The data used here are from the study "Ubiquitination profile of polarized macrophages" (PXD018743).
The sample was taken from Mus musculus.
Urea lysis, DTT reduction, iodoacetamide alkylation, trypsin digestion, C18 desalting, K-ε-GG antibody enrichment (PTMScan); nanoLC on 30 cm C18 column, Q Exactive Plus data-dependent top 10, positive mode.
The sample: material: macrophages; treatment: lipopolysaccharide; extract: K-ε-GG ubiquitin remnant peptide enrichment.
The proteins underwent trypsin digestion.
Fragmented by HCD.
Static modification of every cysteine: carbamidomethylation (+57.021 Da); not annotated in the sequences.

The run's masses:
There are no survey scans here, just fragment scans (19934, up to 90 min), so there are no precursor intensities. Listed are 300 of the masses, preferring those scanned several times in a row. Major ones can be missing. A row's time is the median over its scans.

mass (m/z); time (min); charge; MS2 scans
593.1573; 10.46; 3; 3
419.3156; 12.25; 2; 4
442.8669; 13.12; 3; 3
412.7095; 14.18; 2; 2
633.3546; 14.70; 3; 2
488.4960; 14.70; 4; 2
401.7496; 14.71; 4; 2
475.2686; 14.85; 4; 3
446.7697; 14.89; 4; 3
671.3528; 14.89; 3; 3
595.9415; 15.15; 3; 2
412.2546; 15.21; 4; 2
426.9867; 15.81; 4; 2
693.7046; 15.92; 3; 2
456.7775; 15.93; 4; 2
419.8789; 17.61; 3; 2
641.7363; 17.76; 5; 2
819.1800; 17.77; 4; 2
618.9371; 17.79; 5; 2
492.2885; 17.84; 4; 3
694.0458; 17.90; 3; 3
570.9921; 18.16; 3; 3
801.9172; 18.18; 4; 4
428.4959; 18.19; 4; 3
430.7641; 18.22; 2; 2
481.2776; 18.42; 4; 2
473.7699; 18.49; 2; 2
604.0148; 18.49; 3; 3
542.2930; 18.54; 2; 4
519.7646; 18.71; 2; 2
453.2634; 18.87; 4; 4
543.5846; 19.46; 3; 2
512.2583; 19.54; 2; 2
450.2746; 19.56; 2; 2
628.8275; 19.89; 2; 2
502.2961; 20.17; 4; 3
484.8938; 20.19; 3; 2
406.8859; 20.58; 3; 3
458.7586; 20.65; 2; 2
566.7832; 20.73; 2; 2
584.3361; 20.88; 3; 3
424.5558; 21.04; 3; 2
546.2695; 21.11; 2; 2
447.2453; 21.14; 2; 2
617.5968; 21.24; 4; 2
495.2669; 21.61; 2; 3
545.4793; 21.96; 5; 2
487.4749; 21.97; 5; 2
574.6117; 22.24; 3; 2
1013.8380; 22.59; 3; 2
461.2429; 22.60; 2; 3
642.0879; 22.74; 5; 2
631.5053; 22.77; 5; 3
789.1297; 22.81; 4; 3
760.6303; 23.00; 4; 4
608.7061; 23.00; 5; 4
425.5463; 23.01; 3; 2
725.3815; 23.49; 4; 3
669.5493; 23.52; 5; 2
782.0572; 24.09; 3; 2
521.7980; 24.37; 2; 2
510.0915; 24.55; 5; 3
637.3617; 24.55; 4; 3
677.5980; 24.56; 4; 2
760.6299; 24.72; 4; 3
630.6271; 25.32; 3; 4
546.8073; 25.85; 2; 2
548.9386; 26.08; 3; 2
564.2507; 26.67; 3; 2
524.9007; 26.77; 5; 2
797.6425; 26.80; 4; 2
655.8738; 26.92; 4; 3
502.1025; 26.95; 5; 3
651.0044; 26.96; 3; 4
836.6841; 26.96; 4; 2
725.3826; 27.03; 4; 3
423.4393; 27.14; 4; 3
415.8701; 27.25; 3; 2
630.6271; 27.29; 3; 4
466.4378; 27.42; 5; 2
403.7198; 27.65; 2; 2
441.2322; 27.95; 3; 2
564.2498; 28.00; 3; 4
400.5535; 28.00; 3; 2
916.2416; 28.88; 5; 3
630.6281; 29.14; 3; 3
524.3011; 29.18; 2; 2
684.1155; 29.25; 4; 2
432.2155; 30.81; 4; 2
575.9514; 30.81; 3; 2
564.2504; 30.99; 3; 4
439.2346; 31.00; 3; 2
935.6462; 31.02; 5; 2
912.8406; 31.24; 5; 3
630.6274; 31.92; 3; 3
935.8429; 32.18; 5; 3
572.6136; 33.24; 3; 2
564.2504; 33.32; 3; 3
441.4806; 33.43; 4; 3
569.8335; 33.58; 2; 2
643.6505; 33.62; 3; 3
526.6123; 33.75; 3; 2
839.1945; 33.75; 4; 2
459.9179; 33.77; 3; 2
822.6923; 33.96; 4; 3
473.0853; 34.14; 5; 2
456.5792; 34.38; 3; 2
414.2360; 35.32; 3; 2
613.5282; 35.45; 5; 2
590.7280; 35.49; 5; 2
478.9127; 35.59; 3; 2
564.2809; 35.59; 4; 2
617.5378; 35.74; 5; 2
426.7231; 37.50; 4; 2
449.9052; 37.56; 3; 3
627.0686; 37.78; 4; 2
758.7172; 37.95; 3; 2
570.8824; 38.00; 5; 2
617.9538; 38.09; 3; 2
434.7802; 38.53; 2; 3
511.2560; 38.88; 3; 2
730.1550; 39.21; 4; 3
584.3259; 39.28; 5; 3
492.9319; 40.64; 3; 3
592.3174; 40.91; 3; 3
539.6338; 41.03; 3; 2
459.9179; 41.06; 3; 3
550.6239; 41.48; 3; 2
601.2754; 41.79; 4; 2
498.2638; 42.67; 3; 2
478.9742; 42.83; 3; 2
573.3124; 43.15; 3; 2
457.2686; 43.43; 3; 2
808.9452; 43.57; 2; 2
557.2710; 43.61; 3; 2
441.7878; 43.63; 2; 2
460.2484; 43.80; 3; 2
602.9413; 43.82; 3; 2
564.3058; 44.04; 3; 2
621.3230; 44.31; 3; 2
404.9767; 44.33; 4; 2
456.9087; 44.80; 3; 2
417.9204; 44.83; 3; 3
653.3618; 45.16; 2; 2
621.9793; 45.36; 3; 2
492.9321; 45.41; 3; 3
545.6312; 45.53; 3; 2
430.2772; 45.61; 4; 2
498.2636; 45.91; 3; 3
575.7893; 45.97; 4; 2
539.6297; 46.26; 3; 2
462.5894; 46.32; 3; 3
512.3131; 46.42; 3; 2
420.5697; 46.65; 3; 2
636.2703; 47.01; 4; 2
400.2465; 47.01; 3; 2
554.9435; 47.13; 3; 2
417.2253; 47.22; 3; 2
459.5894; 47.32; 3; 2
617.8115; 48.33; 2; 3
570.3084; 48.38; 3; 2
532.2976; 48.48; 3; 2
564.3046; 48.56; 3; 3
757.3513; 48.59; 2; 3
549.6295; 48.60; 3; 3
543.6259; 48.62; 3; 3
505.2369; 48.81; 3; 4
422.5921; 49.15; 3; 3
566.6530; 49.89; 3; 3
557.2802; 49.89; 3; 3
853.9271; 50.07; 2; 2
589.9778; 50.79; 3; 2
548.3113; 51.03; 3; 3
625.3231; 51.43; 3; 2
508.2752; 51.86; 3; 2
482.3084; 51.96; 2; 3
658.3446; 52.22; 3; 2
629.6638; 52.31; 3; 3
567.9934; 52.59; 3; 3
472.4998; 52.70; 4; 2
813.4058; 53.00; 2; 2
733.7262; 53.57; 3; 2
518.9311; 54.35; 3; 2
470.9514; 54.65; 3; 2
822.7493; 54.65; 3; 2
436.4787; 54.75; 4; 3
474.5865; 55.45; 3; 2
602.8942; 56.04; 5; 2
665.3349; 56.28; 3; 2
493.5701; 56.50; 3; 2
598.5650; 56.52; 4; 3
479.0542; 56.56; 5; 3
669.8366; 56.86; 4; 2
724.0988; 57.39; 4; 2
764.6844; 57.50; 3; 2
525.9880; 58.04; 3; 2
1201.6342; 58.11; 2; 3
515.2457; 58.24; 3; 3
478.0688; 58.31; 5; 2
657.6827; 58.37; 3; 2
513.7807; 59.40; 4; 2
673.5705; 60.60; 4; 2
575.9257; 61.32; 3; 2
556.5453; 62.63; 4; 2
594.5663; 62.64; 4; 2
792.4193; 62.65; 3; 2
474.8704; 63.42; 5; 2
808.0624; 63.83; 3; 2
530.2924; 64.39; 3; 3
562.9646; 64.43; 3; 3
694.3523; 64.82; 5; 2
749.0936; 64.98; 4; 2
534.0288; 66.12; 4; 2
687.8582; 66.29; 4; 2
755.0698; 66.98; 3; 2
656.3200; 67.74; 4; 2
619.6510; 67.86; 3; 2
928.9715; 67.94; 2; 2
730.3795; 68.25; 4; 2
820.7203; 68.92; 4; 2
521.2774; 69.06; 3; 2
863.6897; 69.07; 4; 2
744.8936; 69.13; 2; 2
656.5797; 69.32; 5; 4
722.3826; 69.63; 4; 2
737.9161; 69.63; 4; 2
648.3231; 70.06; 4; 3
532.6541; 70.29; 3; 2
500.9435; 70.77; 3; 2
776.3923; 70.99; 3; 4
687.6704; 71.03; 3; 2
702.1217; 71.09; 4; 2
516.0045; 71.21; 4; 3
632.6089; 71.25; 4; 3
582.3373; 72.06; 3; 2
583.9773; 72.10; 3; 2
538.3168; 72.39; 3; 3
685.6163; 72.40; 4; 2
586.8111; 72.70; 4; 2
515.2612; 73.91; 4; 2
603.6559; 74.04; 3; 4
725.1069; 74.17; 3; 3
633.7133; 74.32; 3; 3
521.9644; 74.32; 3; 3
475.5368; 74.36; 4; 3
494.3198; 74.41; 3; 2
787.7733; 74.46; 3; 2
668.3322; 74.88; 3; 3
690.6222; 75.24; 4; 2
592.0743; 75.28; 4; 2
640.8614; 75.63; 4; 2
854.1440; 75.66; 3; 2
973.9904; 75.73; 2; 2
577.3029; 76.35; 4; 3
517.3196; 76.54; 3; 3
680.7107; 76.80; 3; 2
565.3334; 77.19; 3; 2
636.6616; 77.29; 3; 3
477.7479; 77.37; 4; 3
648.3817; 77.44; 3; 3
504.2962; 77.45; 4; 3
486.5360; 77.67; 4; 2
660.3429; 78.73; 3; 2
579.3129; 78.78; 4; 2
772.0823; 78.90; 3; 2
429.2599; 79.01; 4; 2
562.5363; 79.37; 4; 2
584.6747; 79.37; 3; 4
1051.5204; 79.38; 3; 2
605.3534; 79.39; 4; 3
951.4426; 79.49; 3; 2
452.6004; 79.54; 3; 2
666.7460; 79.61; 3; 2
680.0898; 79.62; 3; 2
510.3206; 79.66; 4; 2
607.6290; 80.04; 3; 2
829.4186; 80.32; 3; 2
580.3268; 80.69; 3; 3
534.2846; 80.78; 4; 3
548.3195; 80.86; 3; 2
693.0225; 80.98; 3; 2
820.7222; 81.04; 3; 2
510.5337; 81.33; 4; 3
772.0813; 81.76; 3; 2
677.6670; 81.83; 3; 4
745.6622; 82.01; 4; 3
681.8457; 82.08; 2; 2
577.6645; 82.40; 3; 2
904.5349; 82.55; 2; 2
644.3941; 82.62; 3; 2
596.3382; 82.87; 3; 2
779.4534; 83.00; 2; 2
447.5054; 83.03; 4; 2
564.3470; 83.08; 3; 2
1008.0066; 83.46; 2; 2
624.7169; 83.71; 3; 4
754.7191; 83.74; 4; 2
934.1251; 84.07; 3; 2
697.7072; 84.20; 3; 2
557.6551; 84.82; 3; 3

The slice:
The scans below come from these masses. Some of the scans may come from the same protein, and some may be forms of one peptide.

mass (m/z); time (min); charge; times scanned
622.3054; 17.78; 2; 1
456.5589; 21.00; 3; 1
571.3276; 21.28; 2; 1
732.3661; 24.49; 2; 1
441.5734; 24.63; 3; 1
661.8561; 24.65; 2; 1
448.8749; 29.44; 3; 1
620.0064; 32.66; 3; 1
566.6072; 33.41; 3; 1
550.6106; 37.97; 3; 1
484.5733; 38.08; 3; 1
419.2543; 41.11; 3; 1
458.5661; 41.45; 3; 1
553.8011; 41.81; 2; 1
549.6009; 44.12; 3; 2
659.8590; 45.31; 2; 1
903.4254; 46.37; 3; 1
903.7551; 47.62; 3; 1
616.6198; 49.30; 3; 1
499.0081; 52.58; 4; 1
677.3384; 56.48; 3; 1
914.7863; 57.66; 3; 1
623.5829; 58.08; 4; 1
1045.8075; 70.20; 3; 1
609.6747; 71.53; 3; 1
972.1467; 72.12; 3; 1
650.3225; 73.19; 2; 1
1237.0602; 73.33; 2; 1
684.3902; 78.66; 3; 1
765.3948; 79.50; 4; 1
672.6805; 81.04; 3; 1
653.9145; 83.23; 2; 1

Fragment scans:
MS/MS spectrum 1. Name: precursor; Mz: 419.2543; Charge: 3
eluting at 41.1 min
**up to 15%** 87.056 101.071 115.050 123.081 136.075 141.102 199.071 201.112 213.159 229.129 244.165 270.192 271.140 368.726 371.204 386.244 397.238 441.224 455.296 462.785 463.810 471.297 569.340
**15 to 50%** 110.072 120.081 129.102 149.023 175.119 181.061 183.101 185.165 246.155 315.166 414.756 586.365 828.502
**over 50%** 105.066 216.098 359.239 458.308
Peaks accounted for: y(1) +R at 175.119 | y(2) +A at 246.155 | y(3) +L at 359.239 | y(4) +V at 458.308 | y(5) +Q at 586.365 | y(6) +K(+114.04) at 828.502 | y(6)++ at 414.756 | y(7)++ +I at 471.297 | b(2) +SQ at 216.098 | b(3) +V at 315.166 | y(2)-NH3 at 229.129 | y(5)-NH3 at 569.340 | y(7)-NH3++ at 462.785 | b(2)-NH3 at 199.071 | internal-VI-CO at 185.165 | internal-VI at 213.159 | internal-K(+114.04)Q at 371.204 | internal-VIK(+114.04) at 455.296 | immonium Q at 101.071
Candidate peptides:
#1 SQVIK(+114.04)QVLAR | 0.99
Protein: Aldehyde dehydrogenase family 3 member B1 (Aldh3b1, Q80VQ0)

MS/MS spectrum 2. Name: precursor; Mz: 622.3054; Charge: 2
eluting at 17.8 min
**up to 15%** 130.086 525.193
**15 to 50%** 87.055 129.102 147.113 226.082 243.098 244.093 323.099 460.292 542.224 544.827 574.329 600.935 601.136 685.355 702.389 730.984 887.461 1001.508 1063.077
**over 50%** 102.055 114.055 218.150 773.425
Peaks accounted for: y(1) +K at 147.113 | y(2) +A at 218.150 | y(3) +K(+114.04) at 460.292 | y(4) +N at 574.329 | y(5) +Q at 702.389 | y(6) +A at 773.425 | y(7) +N at 887.461 | y(8) +N at 1001.508 | b(1) +(+42.01)-A at 114.055 | b(2) +E at 243.098 | b(5) +NNA at 542.224 | y(1)-H2O at 129.102 | y(1)-NH3 at 130.086 | y(5)-NH3 at 685.355 | b(5)-NH3 at 525.193 | internal-EN-H2O at 226.082 | internal-EN at 244.093 | immonium N at 87.055 | immonium E at 102.055
Candidate peptides:
#1 (+42.01)-AENNAQNK(+114.04)AK | 0.99
Protein: Motile sperm domain-containing protein 2 (Mospd2, Q9CWP6)

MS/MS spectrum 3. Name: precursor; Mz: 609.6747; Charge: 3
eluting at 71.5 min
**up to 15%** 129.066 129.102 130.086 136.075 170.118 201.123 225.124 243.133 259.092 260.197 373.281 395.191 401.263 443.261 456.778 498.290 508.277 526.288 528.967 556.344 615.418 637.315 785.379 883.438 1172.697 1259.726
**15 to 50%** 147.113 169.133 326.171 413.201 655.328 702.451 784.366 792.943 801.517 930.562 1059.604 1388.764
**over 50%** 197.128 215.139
Peaks accounted for: y(1) +K at 147.113 | y(2) +I at 260.197 | y(3) +I at 373.281 | y(4) +K(+114.04) at 615.418 | y(5) +S at 702.451 | y(6) +V at 801.517 | y(6)++ at 401.263 | y(7) +E at 930.562 | y(8) +E at 1059.604 | y(9) +I at 1172.697 | y(10) +S at 1259.726 | y(11) +E at 1388.764 | y(13)++ +PV at 792.943 | y(13)+++ at 528.967 | b(2) +EI at 243.133 | b(6) at 655.328 | y(1)-H2O at 129.102 | y(1)-NH3 at 130.086 | y(7)-H2O++ at 456.778 | b(2)-H2O at 225.124 | b(6)-H2O at 637.315 | a(2) at 215.139 | internal-PV-CO at 169.133 | internal-PV at 197.128 | internal-SI at 201.123 | internal-EE at 259.092 | internal-PVE at 326.171 | internal-PVES at 413.201 | internal-SK(+114.04)I at 443.261 | internal-PVESI at 526.288 | internal-SK(+114.04)II at 556.344
Candidate peptides:
#1 EIPVESIEEVSK(+114.04)IIK | 0.99
Protein: Protein O-GlcNAcase (Oga, Q9EQQ9)

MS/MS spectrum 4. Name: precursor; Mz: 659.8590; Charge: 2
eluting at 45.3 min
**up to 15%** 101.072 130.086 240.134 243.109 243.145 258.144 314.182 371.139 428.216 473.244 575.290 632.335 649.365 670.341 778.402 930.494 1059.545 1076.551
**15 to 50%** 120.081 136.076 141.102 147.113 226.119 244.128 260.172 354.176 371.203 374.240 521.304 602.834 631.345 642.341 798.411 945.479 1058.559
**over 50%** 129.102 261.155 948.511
Peaks accounted for: y(1) +K at 147.113 | y(2) +N at 261.155 | y(3) +I at 374.240 | y(4) +F at 521.304 | y(5) +Q at 649.365 | y(6) +E at 778.402 | y(8) +GL at 948.511 | b(2) +K(+114.04)Q at 371.203 | b(5) +GLE at 670.341 | b(6) +Q at 798.411 | b(7) +F at 945.479 | b(7)++ at 473.244 | b(8) +I at 1058.559 | y(1)-H2O at 129.102 | y(1)-NH3 at 130.086 | y(2)-H2O at 243.145 | y(2)-NH3 at 244.128 | y(5)-NH3 at 632.335 | y(8)-H2O at 930.494 | y(9)-NH3 at 1059.545 | b(2)-NH3 at 354.176 | internal-QGLE at 428.216 | immonium Q at 101.072 | immonium F at 120.081
Candidate peptides:
#1 K(+114.04)QGLEQFINK | 0.99
Protein: Sorting nexin-3 (Snx3, O70492)

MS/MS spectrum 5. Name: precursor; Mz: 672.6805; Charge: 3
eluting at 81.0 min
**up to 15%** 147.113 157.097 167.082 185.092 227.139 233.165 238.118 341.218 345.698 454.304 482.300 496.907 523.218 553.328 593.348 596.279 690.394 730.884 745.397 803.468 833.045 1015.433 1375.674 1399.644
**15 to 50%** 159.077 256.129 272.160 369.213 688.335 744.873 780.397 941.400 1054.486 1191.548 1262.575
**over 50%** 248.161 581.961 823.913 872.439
Peaks accounted for: no assignments
Candidate peptides: no reliable match

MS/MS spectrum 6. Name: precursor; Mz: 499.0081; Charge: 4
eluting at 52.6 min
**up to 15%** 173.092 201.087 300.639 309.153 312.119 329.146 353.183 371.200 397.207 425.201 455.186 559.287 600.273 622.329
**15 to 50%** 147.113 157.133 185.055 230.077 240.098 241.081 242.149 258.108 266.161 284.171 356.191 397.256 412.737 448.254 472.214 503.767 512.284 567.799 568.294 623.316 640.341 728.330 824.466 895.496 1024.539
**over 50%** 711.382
Peaks accounted for: y(1) +K at 147.113 | y(2) +H at 284.171 | y(3) +L at 397.256 | y(4) +D at 512.284 | y(5) +Q at 640.341 | y(6) +A at 711.382 | y(6)++ at 356.191 | y(7) +L at 824.466 | y(7)++ at 412.737 | y(8) +A at 895.496 | y(8)++ at 448.254 | y(9) +E at 1024.539 | b(2) +DN at 230.077 | b(3) +K(+114.04) at 472.214 | b(4) +Q at 600.273 | b(4)++ at 300.639 | b(5) +Q at 728.330 | y(2)-H2O at 266.161 | y(5)-H2O at 622.329 | y(5)-NH3 at 623.316 | y(9)-H2O++ at 503.767 | y(10)-H2O++ at 567.799 | y(10)-NH3++ at 568.294 | b(3)-NH3 at 455.186 | internal-EA-CO at 173.092 | internal-EA at 201.087 | internal-QE-H2O at 240.098 | internal-QL at 242.149 | internal-QE at 258.108 | internal-QEA at 329.146 | internal-K(+114.04)Q at 371.200
Candidate peptides:
#1 DNK(+114.04)QQLQEALAQDLHK | 0.99
Protein: Aldehyde dehydrogenase family 3 member B1 (Aldh3b1, Q80VQ0)

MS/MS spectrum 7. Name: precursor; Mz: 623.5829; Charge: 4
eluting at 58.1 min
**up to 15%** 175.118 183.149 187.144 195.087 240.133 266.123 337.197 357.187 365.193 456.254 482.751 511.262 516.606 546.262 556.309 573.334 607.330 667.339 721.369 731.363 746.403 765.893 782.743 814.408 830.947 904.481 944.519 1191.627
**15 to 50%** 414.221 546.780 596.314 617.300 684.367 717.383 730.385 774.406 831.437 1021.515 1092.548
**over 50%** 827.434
Peaks accounted for: y(1) +R at 175.118 | y(4) +QNE at 546.262 | y(5) +A at 617.300 | y(6) +L at 730.385 | y(7) +P at 827.434 | y(7)++ at 414.221 | y(8)++ +H at 482.751 | y(9) +G at 1021.515 | y(9)++ at 511.262 | y(10) +A at 1092.548 | y(10)++ at 546.780 | y(11) +V at 1191.627 | y(11)++ at 596.314 | y(12)++ +K(+114.04) at 717.383 | y(13)++ +N at 774.406 | y(13)+++ at 516.606 | y(14)++ +I at 830.947 | y(15)++ +F at 904.481 | b(5) at 556.309 | b(6) +Q at 684.367 | b(7) +F at 831.437 | b(8) +I at 944.519 | y(13)-NH3++ at 765.893 | b(2)-NH3 at 240.133 | b(6)-NH3 at 667.339 | b(7)-NH3 at 814.408 | internal-GH at 195.087 | internal-AGH at 266.123 | internal-NK(+114.04) at 357.187 | internal-VAGH at 365.193 | internal-NK(+114.04)V at 456.254
Candidate peptides:
#1 KQGLEQFINK(+114.04)VAGHPLAQNER | 0.99
Protein: Sorting nexin-3 (Snx3, O70492)

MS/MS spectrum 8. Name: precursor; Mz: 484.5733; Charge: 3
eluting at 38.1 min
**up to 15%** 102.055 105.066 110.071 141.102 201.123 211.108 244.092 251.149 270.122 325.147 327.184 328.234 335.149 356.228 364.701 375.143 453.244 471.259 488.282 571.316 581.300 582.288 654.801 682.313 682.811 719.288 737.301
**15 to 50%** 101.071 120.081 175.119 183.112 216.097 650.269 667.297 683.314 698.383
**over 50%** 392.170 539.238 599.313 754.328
Peaks accounted for: y(1) +R at 175.119 | y(2) +C at 335.149 | y(3) +G at 392.170 | y(4) +F at 539.238 | y(4)++ at 270.122 | y(5) +Q at 667.297 | y(6) +S at 754.328 | b(2) +K(+114.04)L at 356.228 | b(3) +D at 471.259 | b(4) +Q at 599.313 | b(5) +V at 698.383 | y(3)-NH3 at 375.143 | y(5)-NH3 at 650.269 | y(6)-NH3 at 737.301 | b(3)-H2O at 453.244 | b(4)-H2O at 581.300 | b(4)-NH3 at 582.288 | a(2) at 328.234 | a(4) at 571.316 | internal-SQ at 216.097 | internal-DQ at 244.092 | immonium Q at 101.071 | immonium F at 120.081
Candidate peptides:
#1 K(+114.04)LDQVSQFGCR | 0.99
Protein: Protein O-GlcNAcase (Oga, Q9EQQ9)

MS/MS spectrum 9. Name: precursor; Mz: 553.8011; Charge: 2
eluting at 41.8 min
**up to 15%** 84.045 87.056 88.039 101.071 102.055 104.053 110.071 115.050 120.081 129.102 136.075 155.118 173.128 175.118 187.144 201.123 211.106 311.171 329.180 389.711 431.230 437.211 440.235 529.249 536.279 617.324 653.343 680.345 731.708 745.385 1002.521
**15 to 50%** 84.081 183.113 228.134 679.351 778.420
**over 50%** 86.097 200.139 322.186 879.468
Peaks accounted for: y(1) +R at 175.118 | y(2) +F at 322.186 | y(3) +D at 437.211 | y(4) +K(+114.04) at 679.351 | y(5) +V at 778.420 | y(5)++ at 389.711 | y(6) +T at 879.468 | y(6)++ at 440.235 | b(2) +NL at 228.134 | b(3) +T at 329.180 | y(6)-H2O++ at 431.230 | b(2)-NH3 at 211.106 | b(3)-H2O at 311.171 | a(1) at 87.056 | a(2) at 200.139 | internal-TV-CO at 173.128 | internal-TV-H2O at 183.113 | internal-TV at 201.123 | immonium L/I at 86.097 | immonium D at 88.039 | immonium F at 120.081
Candidate peptides:
#1 NLTVK(+114.04)DFR | 0.99
Protein: Nuclear transcription factor Y subunit gamma (Nfyc, P70353)

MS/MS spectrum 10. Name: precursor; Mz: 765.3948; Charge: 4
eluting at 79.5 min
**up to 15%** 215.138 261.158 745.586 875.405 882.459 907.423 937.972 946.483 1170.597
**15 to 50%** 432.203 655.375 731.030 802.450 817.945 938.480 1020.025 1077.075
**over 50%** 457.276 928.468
Peaks accounted for: y(3) +PCR at 432.203 | y(8) at 928.468 | y(9) +K(+114.04) at 1170.597 | y(13)++ at 817.945 | y(14)++ +E at 882.459 | y(15)++ +Q at 946.483 | y(16)++ +F at 1020.025 | b(7) at 907.423 | y(15)-NH3++ at 937.972 | internal-LT at 215.138 | internal-IF at 261.158
Candidate peptides:
#1 CKDYLVQIFQELTLHK(+114.04)PTQAVPCR | 0.90
Protein: Kelch-like ECH-associated protein 1 (Keap1, Q9Z2X8)

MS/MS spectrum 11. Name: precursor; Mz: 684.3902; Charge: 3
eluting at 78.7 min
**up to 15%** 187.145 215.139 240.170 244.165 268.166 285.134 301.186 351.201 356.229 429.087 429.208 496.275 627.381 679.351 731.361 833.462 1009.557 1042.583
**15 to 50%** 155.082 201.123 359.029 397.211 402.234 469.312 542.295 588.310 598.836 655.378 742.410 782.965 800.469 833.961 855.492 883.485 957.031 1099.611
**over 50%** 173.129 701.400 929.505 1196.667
Peaks accounted for: y(2) +PK at 244.165 | y(3) +G at 301.186 | y(4) +T at 402.234 | y(5) +W at 588.310 | y(6) +L at 701.400 | y(6)++ at 351.201 | y(7) +V at 800.469 | y(8) +E at 929.505 | y(9) +I at 1042.583 | y(10) +G at 1099.611 | y(11) +P at 1196.667 | y(11)++ at 598.836 | y(12)++ +L at 655.378 | b(2) +TV at 201.123 | b(6) at 742.410 | b(7) +L at 855.492 | b(9) +PG at 1009.557 | b(9)-H2O++ at 496.275 | a(2) at 173.129 | internal-PG at 155.082 | internal-LPG at 268.166 | internal-K(+114.04)L at 356.229 | internal-GEK(+114.04) at 429.208 | internal-K(+114.04)LL at 469.312 | internal-GEK(+114.04)L at 542.295
Candidate peptides:
#1 TVGEK(+114.04)LLPGIEVLWTGPK | 0.99
Protein: Protein O-GlcNAcase (Oga, Q9EQQ9)

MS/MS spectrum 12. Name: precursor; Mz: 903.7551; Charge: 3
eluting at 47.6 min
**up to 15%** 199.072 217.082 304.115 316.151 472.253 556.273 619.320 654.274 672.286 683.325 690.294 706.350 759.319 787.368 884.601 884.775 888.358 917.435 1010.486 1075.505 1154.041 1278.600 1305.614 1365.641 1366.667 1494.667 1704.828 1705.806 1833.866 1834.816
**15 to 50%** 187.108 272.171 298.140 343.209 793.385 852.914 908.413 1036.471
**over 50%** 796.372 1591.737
Peaks accounted for: y(2) +PR at 272.171 | y(3) +A at 343.209 | y(4) +E at 472.253 | y(5) +F at 619.320 | y(6) +S at 706.350 | y(7) +S at 793.385 | y(8) +N(+0.98) at 908.413 | y(9) +Q at 1036.471 | y(10) +K(+114.04) at 1278.600 | y(11) +S at 1365.641 | y(11)++ at 683.325 | y(13) +PE at 1591.737 | y(13)++ at 796.372 | y(14) +L at 1704.828 | y(14)++ at 852.914 | y(15) +E at 1833.866 | y(15)++ at 917.435 | y(17)++ +SV at 1010.486 | y(20)++ +GTE at 1154.041 | b(2) +VS at 187.108 | b(3) +E at 316.151 | b(7) at 690.294 | y(13)-H2O++ at 787.368 | b(3)-H2O at 298.140 | b(7)-H2O at 672.286 | b(8)-H2O at 759.319 | internal-SE-H2O at 199.072 | internal-SE at 217.082 | internal-SES at 304.115 | internal-PESK(+114.04) at 556.273
Candidate peptides:
#1 VSESGTESVELPESK(+114.04)QN(+0.98)SSFEAPR | 0.90
Protein: CD83 antigen (Cd83, O88324)

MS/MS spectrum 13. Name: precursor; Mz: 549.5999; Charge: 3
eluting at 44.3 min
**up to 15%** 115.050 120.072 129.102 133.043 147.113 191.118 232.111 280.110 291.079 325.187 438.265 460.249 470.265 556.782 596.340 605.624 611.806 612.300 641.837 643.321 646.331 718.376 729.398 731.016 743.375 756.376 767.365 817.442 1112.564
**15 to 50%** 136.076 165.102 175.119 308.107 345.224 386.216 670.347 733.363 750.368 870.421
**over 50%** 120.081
Peaks accounted for: y(1) +R at 175.119 | y(3) +GL at 345.224 | y(4) +D at 460.249 | y(5) +W at 646.331 | y(6) +S at 733.363 | y(7) +H at 870.421 | y(8) +K(+114.04) at 1112.564 | y(8)++ at 556.782 | y(10)++ +VQ at 670.347 | y(11)++ +C at 750.368 | b(2) +FC at 308.107 | y(9)-H2O++ at 611.806 | y(9)-NH3++ at 612.300 | a(2) at 280.110 | immonium F at 120.081 | immonium C(cam) at 133.043
Candidate peptides:
#1 FCVQK(+114.04)HSWDGLR | 0.99
Protein: Dipeptidyl peptidase 9 (Dpp9, Q8BVG4)

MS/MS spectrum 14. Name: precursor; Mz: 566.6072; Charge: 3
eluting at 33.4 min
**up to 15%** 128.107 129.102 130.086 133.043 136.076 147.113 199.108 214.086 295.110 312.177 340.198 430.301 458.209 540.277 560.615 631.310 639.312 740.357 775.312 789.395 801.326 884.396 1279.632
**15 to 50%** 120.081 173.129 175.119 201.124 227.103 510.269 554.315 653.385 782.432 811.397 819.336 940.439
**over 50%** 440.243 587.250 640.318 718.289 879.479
Peaks accounted for: y(1) +R at 175.119 | y(4) +STF at 510.269 | y(5) +E at 639.312 | y(6) +T at 740.357 | y(7) +A at 811.397 | y(8) +E at 940.439 | y(10) +PK(+114.04) at 1279.632 | y(10)++ at 640.318 | b(2) +VT at 201.124 | y(10)-H2O++ at 631.310 | a(2) at 173.129 | internal-PK(+114.04)EA at 540.277 | immonium F at 120.081 | immonium C(cam) at 133.043
Candidate peptides:
#1 VTGCPK(+114.04)EATESTFR picked at isotope +1 | 0.90
Protein: CD83 antigen (Cd83, O88324)

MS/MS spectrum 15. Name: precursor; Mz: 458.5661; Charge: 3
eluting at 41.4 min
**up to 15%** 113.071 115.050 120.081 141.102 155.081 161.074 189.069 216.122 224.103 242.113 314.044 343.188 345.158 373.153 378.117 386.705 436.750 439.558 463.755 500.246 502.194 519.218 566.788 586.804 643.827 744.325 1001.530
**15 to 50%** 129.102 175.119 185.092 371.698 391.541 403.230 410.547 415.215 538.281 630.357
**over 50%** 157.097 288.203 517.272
Peaks accounted for: y(1) +R at 175.119 | y(2) +L at 288.203 | y(3) +D at 403.230 | y(4) +N at 517.272 | y(5) +I at 630.357 | y(6)++ +K(+114.04) at 436.750 | y(7) +E at 1001.530 | y(8)++ +M at 566.788 | y(10)++ +PG at 643.827 | b(2) +SP at 185.092 | b(3) +G at 242.113 | b(4) +M at 373.153 | b(5) +E at 502.194 | b(6) +K(+114.04) at 744.325 | y(4)-NH3 at 500.246 | b(3)-H2O at 224.103 | a(2) at 157.097 | a(4) at 345.158 | internal-PG at 155.081 | internal-GM-CO at 161.074 | internal-GM at 189.069
Candidate peptides:
#1 SPGMEK(+114.04)INDLR | 0.90
#2 SPGMEK(+114.04)LNDLR | 0.10
Protein: Aldehyde dehydrogenase family 3 member B1 (Aldh3b1, Q80VQ0) (or a close relative)

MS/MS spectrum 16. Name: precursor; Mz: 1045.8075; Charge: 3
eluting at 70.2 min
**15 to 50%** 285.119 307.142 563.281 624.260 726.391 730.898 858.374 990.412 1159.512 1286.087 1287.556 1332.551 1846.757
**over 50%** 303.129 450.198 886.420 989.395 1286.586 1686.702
Peaks accounted for: y(2) +CK at 307.142 | y(5) +STE at 624.260 | y(7) +YA at 858.374 | y(8) +M at 989.395 | y(10) +AV at 1159.512 | y(22)++ at 1286.087 | b(3) +SSQ at 303.129 | b(4) +F at 450.198 | b(5) +L at 563.281 | b(3)-H2O at 285.119 | internal-PLWSK(+114.04) at 726.391 | internal-PLWSK(+114.04)C at 886.420 | y(22)++ M+1 at 1286.586
Candidate peptides:
#1 SSQFLPLWSK(+114.04)CPEGAGDAVMYASTECK picked at isotope +2 | 0.90
Protein: Kelch-like ECH-associated protein 1 (Keap1, Q9Z2X8)

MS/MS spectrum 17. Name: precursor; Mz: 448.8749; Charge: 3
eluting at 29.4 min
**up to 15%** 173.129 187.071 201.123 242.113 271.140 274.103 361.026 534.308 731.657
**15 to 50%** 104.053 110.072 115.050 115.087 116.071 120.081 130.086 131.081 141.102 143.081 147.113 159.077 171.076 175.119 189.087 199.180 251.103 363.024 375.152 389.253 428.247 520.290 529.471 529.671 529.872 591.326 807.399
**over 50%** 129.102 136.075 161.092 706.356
Peaks accounted for: y(1) +K at 147.113 | y(2) +K(+114.04) at 389.253 | y(3) +M at 520.290 | y(4) +A at 591.326 | y(5) +D at 706.356 | y(6) +T at 807.399 | b(2) +TS at 189.087 | b(4) +AD at 375.152 | y(1)-H2O at 129.102 | y(1)-NH3 at 130.086 | b(2)-H2O at 171.076 | b(3)-H2O at 242.113 | a(2) at 161.092 | internal-SA-CO at 131.081 | internal-SA at 159.077 | internal-AD at 187.071 | internal-SAD at 274.103 | immonium M at 104.053 | immonium Y at 136.075
Candidate peptides:
#1 TSADYTDAMK(+114.04)K | 0.99
Protein: NPC intracellular cholesterol transporter 1 (Npc1, O35604)

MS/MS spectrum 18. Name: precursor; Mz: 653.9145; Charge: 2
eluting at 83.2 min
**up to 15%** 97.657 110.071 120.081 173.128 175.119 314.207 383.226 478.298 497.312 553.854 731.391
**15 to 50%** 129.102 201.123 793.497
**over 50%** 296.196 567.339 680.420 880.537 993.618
Peaks accounted for: y(1) +R at 175.119 | y(5) at 567.339 | y(6) +L at 680.420 | y(7) +L at 793.497 | y(8) +S at 880.537 | y(9) +L at 993.618 | y(9)++ at 497.312 | y(10)++ +I at 553.854 | b(2) +LS at 201.123 | b(3) +I at 314.207 | b(3)-H2O at 296.196 | a(2) at 173.128 | immonium H at 110.071
Candidate peptides:
#1 LSILSLLGHVVR | 0.99
Protein: Hamartin (Tsc1, Q9EP53)

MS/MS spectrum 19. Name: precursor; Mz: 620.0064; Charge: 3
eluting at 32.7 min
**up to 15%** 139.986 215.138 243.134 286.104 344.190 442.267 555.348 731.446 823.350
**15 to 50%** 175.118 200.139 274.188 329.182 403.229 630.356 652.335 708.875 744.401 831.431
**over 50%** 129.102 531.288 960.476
Peaks accounted for: y(1) +R at 175.118 | y(2) +V at 274.188 | y(3) +E at 403.229 | y(4) +Q at 531.288 | y(5) +V at 630.356 | y(6) +N at 744.401 | y(7) +S at 831.431 | y(8) +E at 960.476 | y(10)++ +TK(+114.04) at 652.335 | y(11)++ +L at 708.875 | b(2) +AK at 200.139 | b(3) +E at 329.182 | b(4) +I at 442.267 | b(5) +L at 555.348 | internal-LT at 215.138 | internal-EI at 243.134 | internal-TK(+114.04) at 344.190
Candidate peptides:
#1 AKEILTK(+114.04)ESNVQEVR | 0.99
Protein: Serine/threonine-protein phosphatase 2A catalytic subunit alpha isoform (Ppp2ca, P63330) (or a close relative)

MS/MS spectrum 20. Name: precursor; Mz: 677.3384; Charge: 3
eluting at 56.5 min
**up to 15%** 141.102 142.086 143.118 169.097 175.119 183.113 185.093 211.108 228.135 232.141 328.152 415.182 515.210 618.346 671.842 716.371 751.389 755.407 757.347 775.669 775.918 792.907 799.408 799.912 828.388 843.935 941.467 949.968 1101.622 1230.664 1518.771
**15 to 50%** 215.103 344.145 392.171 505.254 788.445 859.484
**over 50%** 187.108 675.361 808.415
Peaks accounted for: y(1) +R at 175.119 | y(2) +G at 232.141 | y(3) +C at 392.171 | y(4) +L at 505.254 | y(5) +L at 618.346 | y(6) +G at 675.361 | y(7) +L at 788.445 | y(8) +A at 859.484 | y(9) +K(+114.04) at 1101.622 | y(10) +E at 1230.664 | y(12)++ +SN at 716.371 | y(13) +S at 1518.771 | y(14)++ +P at 808.415 | y(15)++ +A at 843.935 | b(2) +DV at 215.103 | b(3) +E at 344.145 | b(4) +A at 415.182 | y(14)-H2O++ at 799.408 | a(2) at 187.108 | internal-AP-CO at 141.102 | internal-AP at 169.097 | internal-PS at 185.093 | internal-PSSNE at 515.210 | internal-PSSNEK(+114.04) at 757.347 | y(14)-H2O++ M+1 at 799.912
Candidate peptides:
#1 DVEAPSSNEK(+114.04)ALGLLCGR | 0.99
Protein: NPC intracellular cholesterol transporter 1 (Npc1, O35604)

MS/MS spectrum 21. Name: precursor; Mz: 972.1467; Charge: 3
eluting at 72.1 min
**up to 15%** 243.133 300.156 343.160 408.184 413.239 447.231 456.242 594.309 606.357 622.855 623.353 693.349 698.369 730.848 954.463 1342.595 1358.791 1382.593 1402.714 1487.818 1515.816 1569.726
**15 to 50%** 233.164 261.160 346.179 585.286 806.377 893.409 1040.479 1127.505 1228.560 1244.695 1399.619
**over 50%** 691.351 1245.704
Peaks accounted for: y(4) at 346.179 | y(5) +T at 447.231 | y(7) +PF at 691.351 | y(8) +D at 806.377 | y(9) +S at 893.409 | y(10) +F at 1040.479 | y(11) +S at 1127.505 | y(12) +T at 1228.560 | y(13) +N at 1342.595 | y(14) +G at 1399.619 | y(16) +GL at 1569.726 | b(2) +FI at 261.160 | b(12) at 1402.714 | b(13) +L at 1515.816 | y(14)-NH3 at 1382.593 | b(12)-NH3++ at 693.349 | a(2) at 233.164 | a(13) at 1487.818 | internal-IDN at 343.160 | internal-IIDN at 456.242
Candidate peptides:
#1 FIIDNTK(+114.04)GQTLGLGNTSFSDPFTGGGR | 0.99
Protein: Phospholipase A-2-activating protein (Plaa, P27612)

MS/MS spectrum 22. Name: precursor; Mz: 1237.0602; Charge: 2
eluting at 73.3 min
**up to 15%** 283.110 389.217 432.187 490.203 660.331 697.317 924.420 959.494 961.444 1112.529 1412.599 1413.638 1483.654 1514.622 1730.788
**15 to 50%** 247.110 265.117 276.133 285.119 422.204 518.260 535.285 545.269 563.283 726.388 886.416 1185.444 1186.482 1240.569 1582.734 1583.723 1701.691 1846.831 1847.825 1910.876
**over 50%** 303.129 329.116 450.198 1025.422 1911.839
Peaks accounted for: y(2) +M(+15.99)Y at 329.116 | y(10) at 1025.422 | y(11) +C at 1185.444 | y(13) +SK(+114.04) at 1514.622 | b(3) +SSQ at 303.129 | b(4) +F at 450.198 | b(5) +L at 563.283 | b(6) +P at 660.331 | b(8) +LW at 959.494 | y(2)-CH4SO at 265.117 | y(16)-CH4SO at 1846.831 | b(3)-H2O at 285.119 | b(4)-H2O at 432.187 | b(5)-H2O at 545.269 | a(4) at 422.204 | a(5) at 535.285 | internal-VM(+15.99) at 247.110 | internal-QF at 276.133 | internal-QFL at 389.217 | internal-SK(+114.04)C at 490.203 | internal-PLWSK(+114.04) at 726.388 | y(16)-CH4SO M+1 at 1847.825
Candidate peptides:
#1 SSQFLPLWSK(+114.04)CPEGAGDAVM(+15.99)Y | 0.90
Protein: Kelch-like ECH-associated protein 1 (Keap1, Q9Z2X8)

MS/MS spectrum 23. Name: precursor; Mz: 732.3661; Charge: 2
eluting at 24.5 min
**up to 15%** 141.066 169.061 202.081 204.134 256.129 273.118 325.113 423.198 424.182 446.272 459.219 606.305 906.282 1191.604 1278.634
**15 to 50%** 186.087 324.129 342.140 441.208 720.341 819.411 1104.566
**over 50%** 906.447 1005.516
Peaks accounted for: y(2) +GK at 204.134 | y(3) +K(+114.04) at 446.272 | y(4) +C at 606.305 | y(5) +N at 720.341 | y(6) +V at 819.411 | y(7) +S at 906.447 | y(8) +V at 1005.516 | y(9) +V at 1104.566 | y(10) +S at 1191.604 | y(11) +S at 1278.634 | b(2) +AN at 186.087 | b(3) +S at 273.118 | b(5) +SV at 459.219 | b(2)-NH3 at 169.061 | b(4)-H2O at 342.140 | b(5)-H2O at 441.208 | internal-NS at 202.081
Candidate peptides:
#1 ANSSVVSVNCK(+114.04)GK | 0.99
Protein: Protein O-GlcNAcase (Oga, Q9EQQ9)

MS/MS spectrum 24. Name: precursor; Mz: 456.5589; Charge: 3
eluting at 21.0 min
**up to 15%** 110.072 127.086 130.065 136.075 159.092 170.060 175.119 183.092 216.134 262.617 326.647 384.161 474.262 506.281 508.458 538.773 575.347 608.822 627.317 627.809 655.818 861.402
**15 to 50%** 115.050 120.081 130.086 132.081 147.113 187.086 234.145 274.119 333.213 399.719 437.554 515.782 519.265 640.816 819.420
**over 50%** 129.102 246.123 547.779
Peaks accounted for: y(1) +K at 147.113 | y(2) +S at 234.145 | y(3) +V at 333.213 | y(4) +K(+114.04) at 575.347 | y(6) +DE at 819.420 | y(7)++ +K at 474.262 | y(8)++ +M(+15.99) at 547.779 | y(9)++ +W at 640.816 | b(2) +SW at 274.119 | y(1)-H2O at 129.102 | y(1)-NH3 at 130.086 | y(2)-H2O at 216.134 | y(8)-CH4SO++ at 515.782 | y(8)-H2O++ at 538.773 | y(9)-CH4SO++ at 608.822 | a(2) at 246.123 | immonium W at 159.092
Candidate peptides:
#1 SWM(+15.99)KDEK(+114.04)VSK | 0.99
Protein: Aldehyde dehydrogenase family 3 member B1 (Aldh3b1, Q80VQ0)

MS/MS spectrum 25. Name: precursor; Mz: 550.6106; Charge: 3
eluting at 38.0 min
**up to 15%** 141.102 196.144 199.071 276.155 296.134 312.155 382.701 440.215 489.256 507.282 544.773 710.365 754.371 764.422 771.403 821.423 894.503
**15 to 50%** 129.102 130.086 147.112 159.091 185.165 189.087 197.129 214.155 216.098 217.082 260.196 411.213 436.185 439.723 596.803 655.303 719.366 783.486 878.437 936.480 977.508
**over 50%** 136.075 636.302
Peaks accounted for: y(1) +K at 147.112 | y(2) +E at 276.155 | y(3) +C at 436.185 | y(5) +SL at 636.302 | y(6) +K(+114.04) at 878.437 | y(6)++ at 439.723 | y(7) +V at 977.508 | y(7)++ at 489.256 | y(9)++ +SQ at 596.803 | y(1)-H2O at 129.102 | y(1)-NH3 at 130.086 | y(8)-NH3++ at 544.773 | b(3)-NH3 at 312.155 | b(4)-H2O at 440.215 | b(6)-H2O at 655.303 | b(7)-H2O at 754.371 | a(2) at 214.155 | internal-SE-CO at 189.087 | internal-SE-H2O at 199.071 | internal-SQ at 216.098 | internal-SE at 217.082
Candidate peptides:
#1 QLSESQVK(+114.04)SLCEK | 0.98
Protein: Serine/threonine-protein phosphatase 2A catalytic subunit alpha isoform (Ppp2ca, P63330)

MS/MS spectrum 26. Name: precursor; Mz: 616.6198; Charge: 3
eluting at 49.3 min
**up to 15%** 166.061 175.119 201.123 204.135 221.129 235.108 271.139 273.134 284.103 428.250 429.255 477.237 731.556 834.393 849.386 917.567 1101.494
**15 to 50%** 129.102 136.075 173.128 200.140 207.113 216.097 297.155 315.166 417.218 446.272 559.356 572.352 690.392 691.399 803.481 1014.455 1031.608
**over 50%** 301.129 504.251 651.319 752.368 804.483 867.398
Peaks accounted for: y(1) +R at 175.119 | y(3) +NQ at 417.218 | y(4) +S at 504.251 | y(5) +F at 651.319 | y(6) +T at 752.368 | y(7) +D at 867.398 | y(8) +F at 1014.455 | y(9) +S at 1101.494 | b(2) +YH at 301.129 | b(6) at 834.393 | y(7)-H2O at 849.386 | a(2) at 273.134 | internal-FS-CO at 207.113 | internal-FS at 235.108 | immonium Y at 136.075
Candidate peptides:
#1 YHGK(+114.04)FSFDTFSNQR | 0.99
Protein: Aldehyde dehydrogenase family 3 member B1 (Aldh3b1, Q80VQ0) (or a close relative)

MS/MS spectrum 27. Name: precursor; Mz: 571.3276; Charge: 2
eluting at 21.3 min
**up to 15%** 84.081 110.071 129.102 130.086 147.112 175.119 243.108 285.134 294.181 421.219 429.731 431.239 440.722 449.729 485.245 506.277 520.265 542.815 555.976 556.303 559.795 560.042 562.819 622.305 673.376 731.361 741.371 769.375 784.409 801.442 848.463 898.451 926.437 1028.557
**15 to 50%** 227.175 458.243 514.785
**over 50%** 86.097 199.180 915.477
Peaks accounted for: y(1) +K at 147.112 | y(2) +F at 294.181 | y(3) +H at 431.239 | y(4) +K(+114.04) at 673.376 | y(5) +Q at 801.442 | y(6) +N at 915.477 | y(6)++ at 458.243 | y(7) +I at 1028.557 | y(7)++ at 514.785 | b(2) +II at 227.175 | y(1)-H2O at 129.102 | y(1)-NH3 at 130.086 | y(5)-NH3 at 784.409 | y(6)-NH3 at 898.451 | y(6)-NH3++ at 449.729 | a(2) at 199.180 | p-NH3++ at 562.819 | internal-NQ at 243.108 | internal-HF at 285.134 | internal-NQK(+114.04) at 485.245 | internal-NQK(+114.04)H at 622.305 | immonium K-NH3 at 84.081 | immonium L/I at 86.097 | immonium H at 110.071
Candidate peptides:
#1 IINQK(+114.04)HFK | 0.99
Protein: Aldehyde dehydrogenase family 3 member B1 (Aldh3b1, Q80VQ0) (or a close relative)

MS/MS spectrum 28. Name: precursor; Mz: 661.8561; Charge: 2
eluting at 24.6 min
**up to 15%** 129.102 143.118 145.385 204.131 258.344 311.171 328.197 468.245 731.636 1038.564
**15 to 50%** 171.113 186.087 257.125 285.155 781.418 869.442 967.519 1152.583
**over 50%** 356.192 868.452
Peaks accounted for: y(4) at 468.245 | y(6) +AK(+114.04) at 781.418 | y(7) +S at 868.452 | y(8) +V at 967.519 | y(9) +A at 1038.564 | b(2) +VA at 171.113 | b(3) +N at 285.155 | b(4) +A at 356.192 | y(1)-H2O at 129.102 | a(2) at 143.118 | a(4) at 328.197 | internal-AN at 186.087 | internal-ANA at 257.125
Candidate peptides:
#1 VANAVSAK(+114.04)GTYK | 0.99
Protein: Caspase-9 (Casp9, Q8C3Q9)

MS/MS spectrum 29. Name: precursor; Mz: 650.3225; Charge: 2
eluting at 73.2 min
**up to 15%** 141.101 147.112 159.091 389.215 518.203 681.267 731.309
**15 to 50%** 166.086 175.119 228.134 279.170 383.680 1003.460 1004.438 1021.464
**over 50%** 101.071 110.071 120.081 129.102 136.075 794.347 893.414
Peaks accounted for: y(1) +F at 166.086 | y(2) +I at 279.170 | b(3) +CK(+114.04)D at 518.203 | b(4) +Y at 681.267 | b(5) +L at 794.347 | b(6) +V at 893.414 | b(7) +Q at 1021.464 | y(3)-H2O at 389.215 | b(7)-H2O at 1003.460 | b(7)-NH3 at 1004.438 | internal-VQ at 228.134 | immonium Q at 101.071 | immonium F at 120.081 | immonium Y at 136.075
Candidate peptides:
#1 CK(+114.04)DYLVQIF | 0.99
Protein: Kelch-like ECH-associated protein 1 (Keap1, Q9Z2X8)

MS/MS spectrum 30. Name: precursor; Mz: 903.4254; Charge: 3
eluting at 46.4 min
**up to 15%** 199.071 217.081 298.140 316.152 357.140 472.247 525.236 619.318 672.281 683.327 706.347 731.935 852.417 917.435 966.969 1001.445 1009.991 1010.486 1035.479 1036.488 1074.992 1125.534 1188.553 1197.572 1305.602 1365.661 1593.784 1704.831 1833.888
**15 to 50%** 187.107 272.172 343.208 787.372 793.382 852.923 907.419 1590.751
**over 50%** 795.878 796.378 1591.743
Compared with scan 12, this peptide measures about 0.99 Da lighter. Recurring here: scan 12's b(2), b(3), y(2), y(3), y(4), y(5), y(6) and y(7). Shifted by that mass, divided by the ion's charge: that scan's y(8) to 907.419, y(9) to 1035.479, y(13) to 1590.751, y(13)++ to 795.878, y(14)++ to 852.417.
Peaks accounted for: y(2) +PR at 272.172 | y(3) +A at 343.208 | y(4) +E at 472.247 | y(5) +F at 619.318 | y(6) +S at 706.347 | y(7) +S at 793.382 | y(8) +N at 907.419 | y(9) +Q at 1035.479 | y(13) at 1590.751 | y(13)++ at 795.878 | y(14)++ +L at 852.417 | y(17)++ +SVE at 1009.991 | b(2) +VS at 187.107 | b(3) +E at 316.152 | y(13)-NH3++ at 787.372 | y(21)-NH3++ at 1188.553 | b(3)-H2O at 298.140 | b(7)-H2O at 672.281 | b(12)-H2O at 1197.572 | internal-SE-H2O at 199.071 | internal-SE at 217.081 | y(13)++ M+1 at 796.378 | y(14)++ M+1 at 852.923 | y(9) M+1 at 1036.488 | y(13) M+1 at 1591.743
Candidate peptides:
#1 VSESGTESVELPESK(+114.04)QNSSFEAPR | 0.99
Protein: CD83 antigen (Cd83, O88324)

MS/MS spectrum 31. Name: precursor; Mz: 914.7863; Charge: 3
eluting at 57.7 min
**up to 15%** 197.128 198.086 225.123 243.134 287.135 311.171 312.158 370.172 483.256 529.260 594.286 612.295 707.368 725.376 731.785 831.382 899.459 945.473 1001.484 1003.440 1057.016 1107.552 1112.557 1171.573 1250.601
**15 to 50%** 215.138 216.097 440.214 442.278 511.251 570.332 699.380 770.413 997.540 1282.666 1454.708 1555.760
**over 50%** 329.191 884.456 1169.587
Peaks accounted for: y(3) +PGR at 329.191 | y(4) +L at 442.278 | y(5) +Q at 570.332 | y(6) +E at 699.380 | y(7) +A at 770.413 | y(8) +N at 884.456 | y(9) +I at 997.540 | y(10) +D at 1112.557 | y(11) +G at 1169.587 | y(12) +L at 1282.666 | y(14) +GD at 1454.708 | y(15) +T at 1555.760 | y(16)++ +K(+114.04) at 899.459 | y(19)++ +IDS at 1057.016 | y(20)++ +T at 1107.552 | y(23)++ +SQA at 1250.601 | b(2) +EL at 243.134 | b(5) +SQA at 529.260 | b(2)-H2O at 225.123 | b(3)-H2O at 312.158 | b(4)-H2O at 440.214 | b(5)-H2O at 511.251 | b(6)-H2O at 612.295 | b(7)-H2O at 725.376 | a(2) at 215.138 | internal-SQ-H2O at 198.086 | internal-SQ at 216.097 | internal-SQA at 287.135
Candidate peptides:
#1 ELSQATIDSK(+114.04)TGDLGDINAEQLPGR | 0.99
Protein: Phospholipase A-2-activating protein (Plaa, P27612)

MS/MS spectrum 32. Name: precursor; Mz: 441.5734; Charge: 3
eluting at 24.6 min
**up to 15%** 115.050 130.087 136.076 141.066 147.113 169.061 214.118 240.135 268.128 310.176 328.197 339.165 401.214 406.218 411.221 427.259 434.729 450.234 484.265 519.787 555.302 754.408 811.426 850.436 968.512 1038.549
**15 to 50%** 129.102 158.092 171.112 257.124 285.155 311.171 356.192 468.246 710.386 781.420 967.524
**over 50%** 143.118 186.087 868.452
The same neutral mass as scan 28, in a different charge state and at about the same time. Shared peaks include that scan's b(2), b(3), b(4), y(4), y(6), y(7), y(8) and y(9).
Peaks accounted for: y(1) +K at 147.113 | y(2) +Y at 310.176 | y(3) +T at 411.221 | y(4) +G at 468.246 | y(5) +K(+114.04) at 710.386 | y(6) +A at 781.420 | y(7) +S at 868.452 | y(7)++ at 434.729 | y(8) +V at 967.524 | y(8)++ at 484.265 | y(9) +A at 1038.549 | y(9)++ at 519.787 | b(2) +VA at 171.112 | b(3) +N at 285.155 | b(4) +A at 356.192 | y(1)-H2O at 129.102 | y(1)-NH3 at 130.087 | y(4)-H2O at 450.234 | y(7)-H2O at 850.436 | b(3)-NH3 at 268.128 | b(4)-NH3 at 339.165 | a(2) at 143.118 | a(4) at 328.197 | internal-AN-CO at 158.092 | internal-AN at 186.087 | internal-ANA at 257.124 | internal-SAK(+114.04) at 401.214 | immonium Y at 136.076
Candidate peptides:
#1 VANAVSAK(+114.04)GTYK | 0.99
Protein: Caspase-9 (Casp9, Q8C3Q9)

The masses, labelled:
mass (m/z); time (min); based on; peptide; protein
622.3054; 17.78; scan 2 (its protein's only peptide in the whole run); (+42.01)-AENNAQNK(+114.04)AK; Mospd2 (rests on one peptide)
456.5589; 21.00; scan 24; SWM(+15.99)KDEK(+114.04)VSK; Aldh3b1
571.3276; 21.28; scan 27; IINQK(+114.04)HFK; Aldh3b1 (or a close relative)
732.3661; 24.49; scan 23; ANSSVVSVNCK(+114.04)GK; Oga
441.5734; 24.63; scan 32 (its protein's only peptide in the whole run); VANAVSAK(+114.04)GTYK; Casp9 (rests on one peptide)
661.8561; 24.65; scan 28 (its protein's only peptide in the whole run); VANAVSAK(+114.04)GTYK; Casp9 (rests on one peptide)
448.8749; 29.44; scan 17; TSADYTDAMK(+114.04)K; Npc1
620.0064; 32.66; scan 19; AKEILTK(+114.04)ESNVQEVR; Ppp2ca (or a close relative)
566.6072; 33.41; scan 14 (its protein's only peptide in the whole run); VTGCPK(+114.04)EATESTFR picked at isotope +1; Cd83 (rests on one peptide)
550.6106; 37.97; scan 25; QLSESQVK(+114.04)SLCEK; Ppp2ca
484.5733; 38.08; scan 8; K(+114.04)LDQVSQFGCR; Oga
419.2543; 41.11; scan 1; SQVIK(+114.04)QVLAR; Aldh3b1
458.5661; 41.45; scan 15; SPGMEK(+114.04)INDLR; Aldh3b1 (or a close relative)
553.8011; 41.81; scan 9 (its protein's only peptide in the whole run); NLTVK(+114.04)DFR; Nfyc (rests on one peptide)
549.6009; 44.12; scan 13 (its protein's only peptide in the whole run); FCVQK(+114.04)HSWDGLR; Dpp9 (rests on one peptide)
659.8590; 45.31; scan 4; K(+114.04)QGLEQFINK; Snx3
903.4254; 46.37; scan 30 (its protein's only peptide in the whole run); VSESGTESVELPESK(+114.04)QNSSFEAPR; Cd83 (rests on one peptide)
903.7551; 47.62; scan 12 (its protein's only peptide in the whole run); VSESGTESVELPESK(+114.04)QN(+0.98)SSFEAPR; Cd83 (rests on one peptide)
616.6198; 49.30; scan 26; YHGK(+114.04)FSFDTFSNQR; Aldh3b1 (or a close relative)
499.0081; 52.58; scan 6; DNK(+114.04)QQLQEALAQDLHK; Aldh3b1
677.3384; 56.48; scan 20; DVEAPSSNEK(+114.04)ALGLLCGR; Npc1
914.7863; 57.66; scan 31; ELSQATIDSK(+114.04)TGDLGDINAEQLPGR; Plaa
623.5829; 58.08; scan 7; KQGLEQFINK(+114.04)VAGHPLAQNER; Snx3
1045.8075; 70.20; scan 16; SSQFLPLWSK(+114.04)CPEGAGDAVMYASTECK picked at isotope +2; Keap1
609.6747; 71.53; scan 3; EIPVESIEEVSK(+114.04)IIK; Oga
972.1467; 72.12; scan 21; FIIDNTK(+114.04)GQTLGLGNTSFSDPFTGGGR; Plaa
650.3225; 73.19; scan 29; CK(+114.04)DYLVQIF; Keap1
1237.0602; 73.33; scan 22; SSQFLPLWSK(+114.04)CPEGAGDAVM(+15.99)Y; Keap1
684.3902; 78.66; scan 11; TVGEK(+114.04)LLPGIEVLWTGPK; Oga
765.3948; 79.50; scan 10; CKDYLVQIFQELTLHK(+114.04)PTQAVPCR; Keap1
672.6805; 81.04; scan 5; unlabelled; -
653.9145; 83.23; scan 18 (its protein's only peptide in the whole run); LSILSLLGHVVR; Tsc1 (rests on one peptide)

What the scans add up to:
- Scans 1, 6, 15, 24, 26 and 27: 6 peptides of Aldehyde dehydrogenase family 3 member B1 (Aldh3b1, Q80VQ0). These scans cover residues 39-54, 80-89, 285-292, 371-380, 413-426 and 432-442 of its 468 residues. 3 of the peptides could also come from a close relative.
- Scans 3, 8, 11 and 23: 4 peptides of Protein O-GlcNAcase (Oga, Q9EQQ9). These scans cover residues 157-167, 236-253, 258-272 and 587-599 of its 916 residues.
- Scans 4 and 7: 2 peptides of Sorting nexin-3 (Snx3, O70492). These scans cover residues 119-139 of its 162 residues.
- Scans 10, 16, 22 and 29: 4 peptides of Kelch-like ECH-associated protein 1 (Keap1, Q9Z2X8). These scans cover residues 13-39 and 297-320 of its 624 residues.
- Scans 12, 14 and 30: 2 peptides of CD83 antigen (Cd83, O88324). These scans cover residues 54-77 and 117-130 of its 196 residues.
- Scans 17 and 20: 2 peptides of NPC intracellular cholesterol transporter 1 (Npc1, O35604). These scans cover residues 162-179 and 1046-1056 of its 1277 residues.
- Scans 19 and 25: 2 peptides of Serine/threonine-protein phosphatase 2A catalytic subunit alpha isoform (Ppp2ca, P63330). These scans cover residues 22-49 of its 309 residues. 1 of the peptides could also come from a close relative.
- Scans 21 and 31: 2 peptides of Phospholipase A-2-activating protein (Plaa, P27612). These scans cover residues 316-340 and 450-476 of its 794 residues.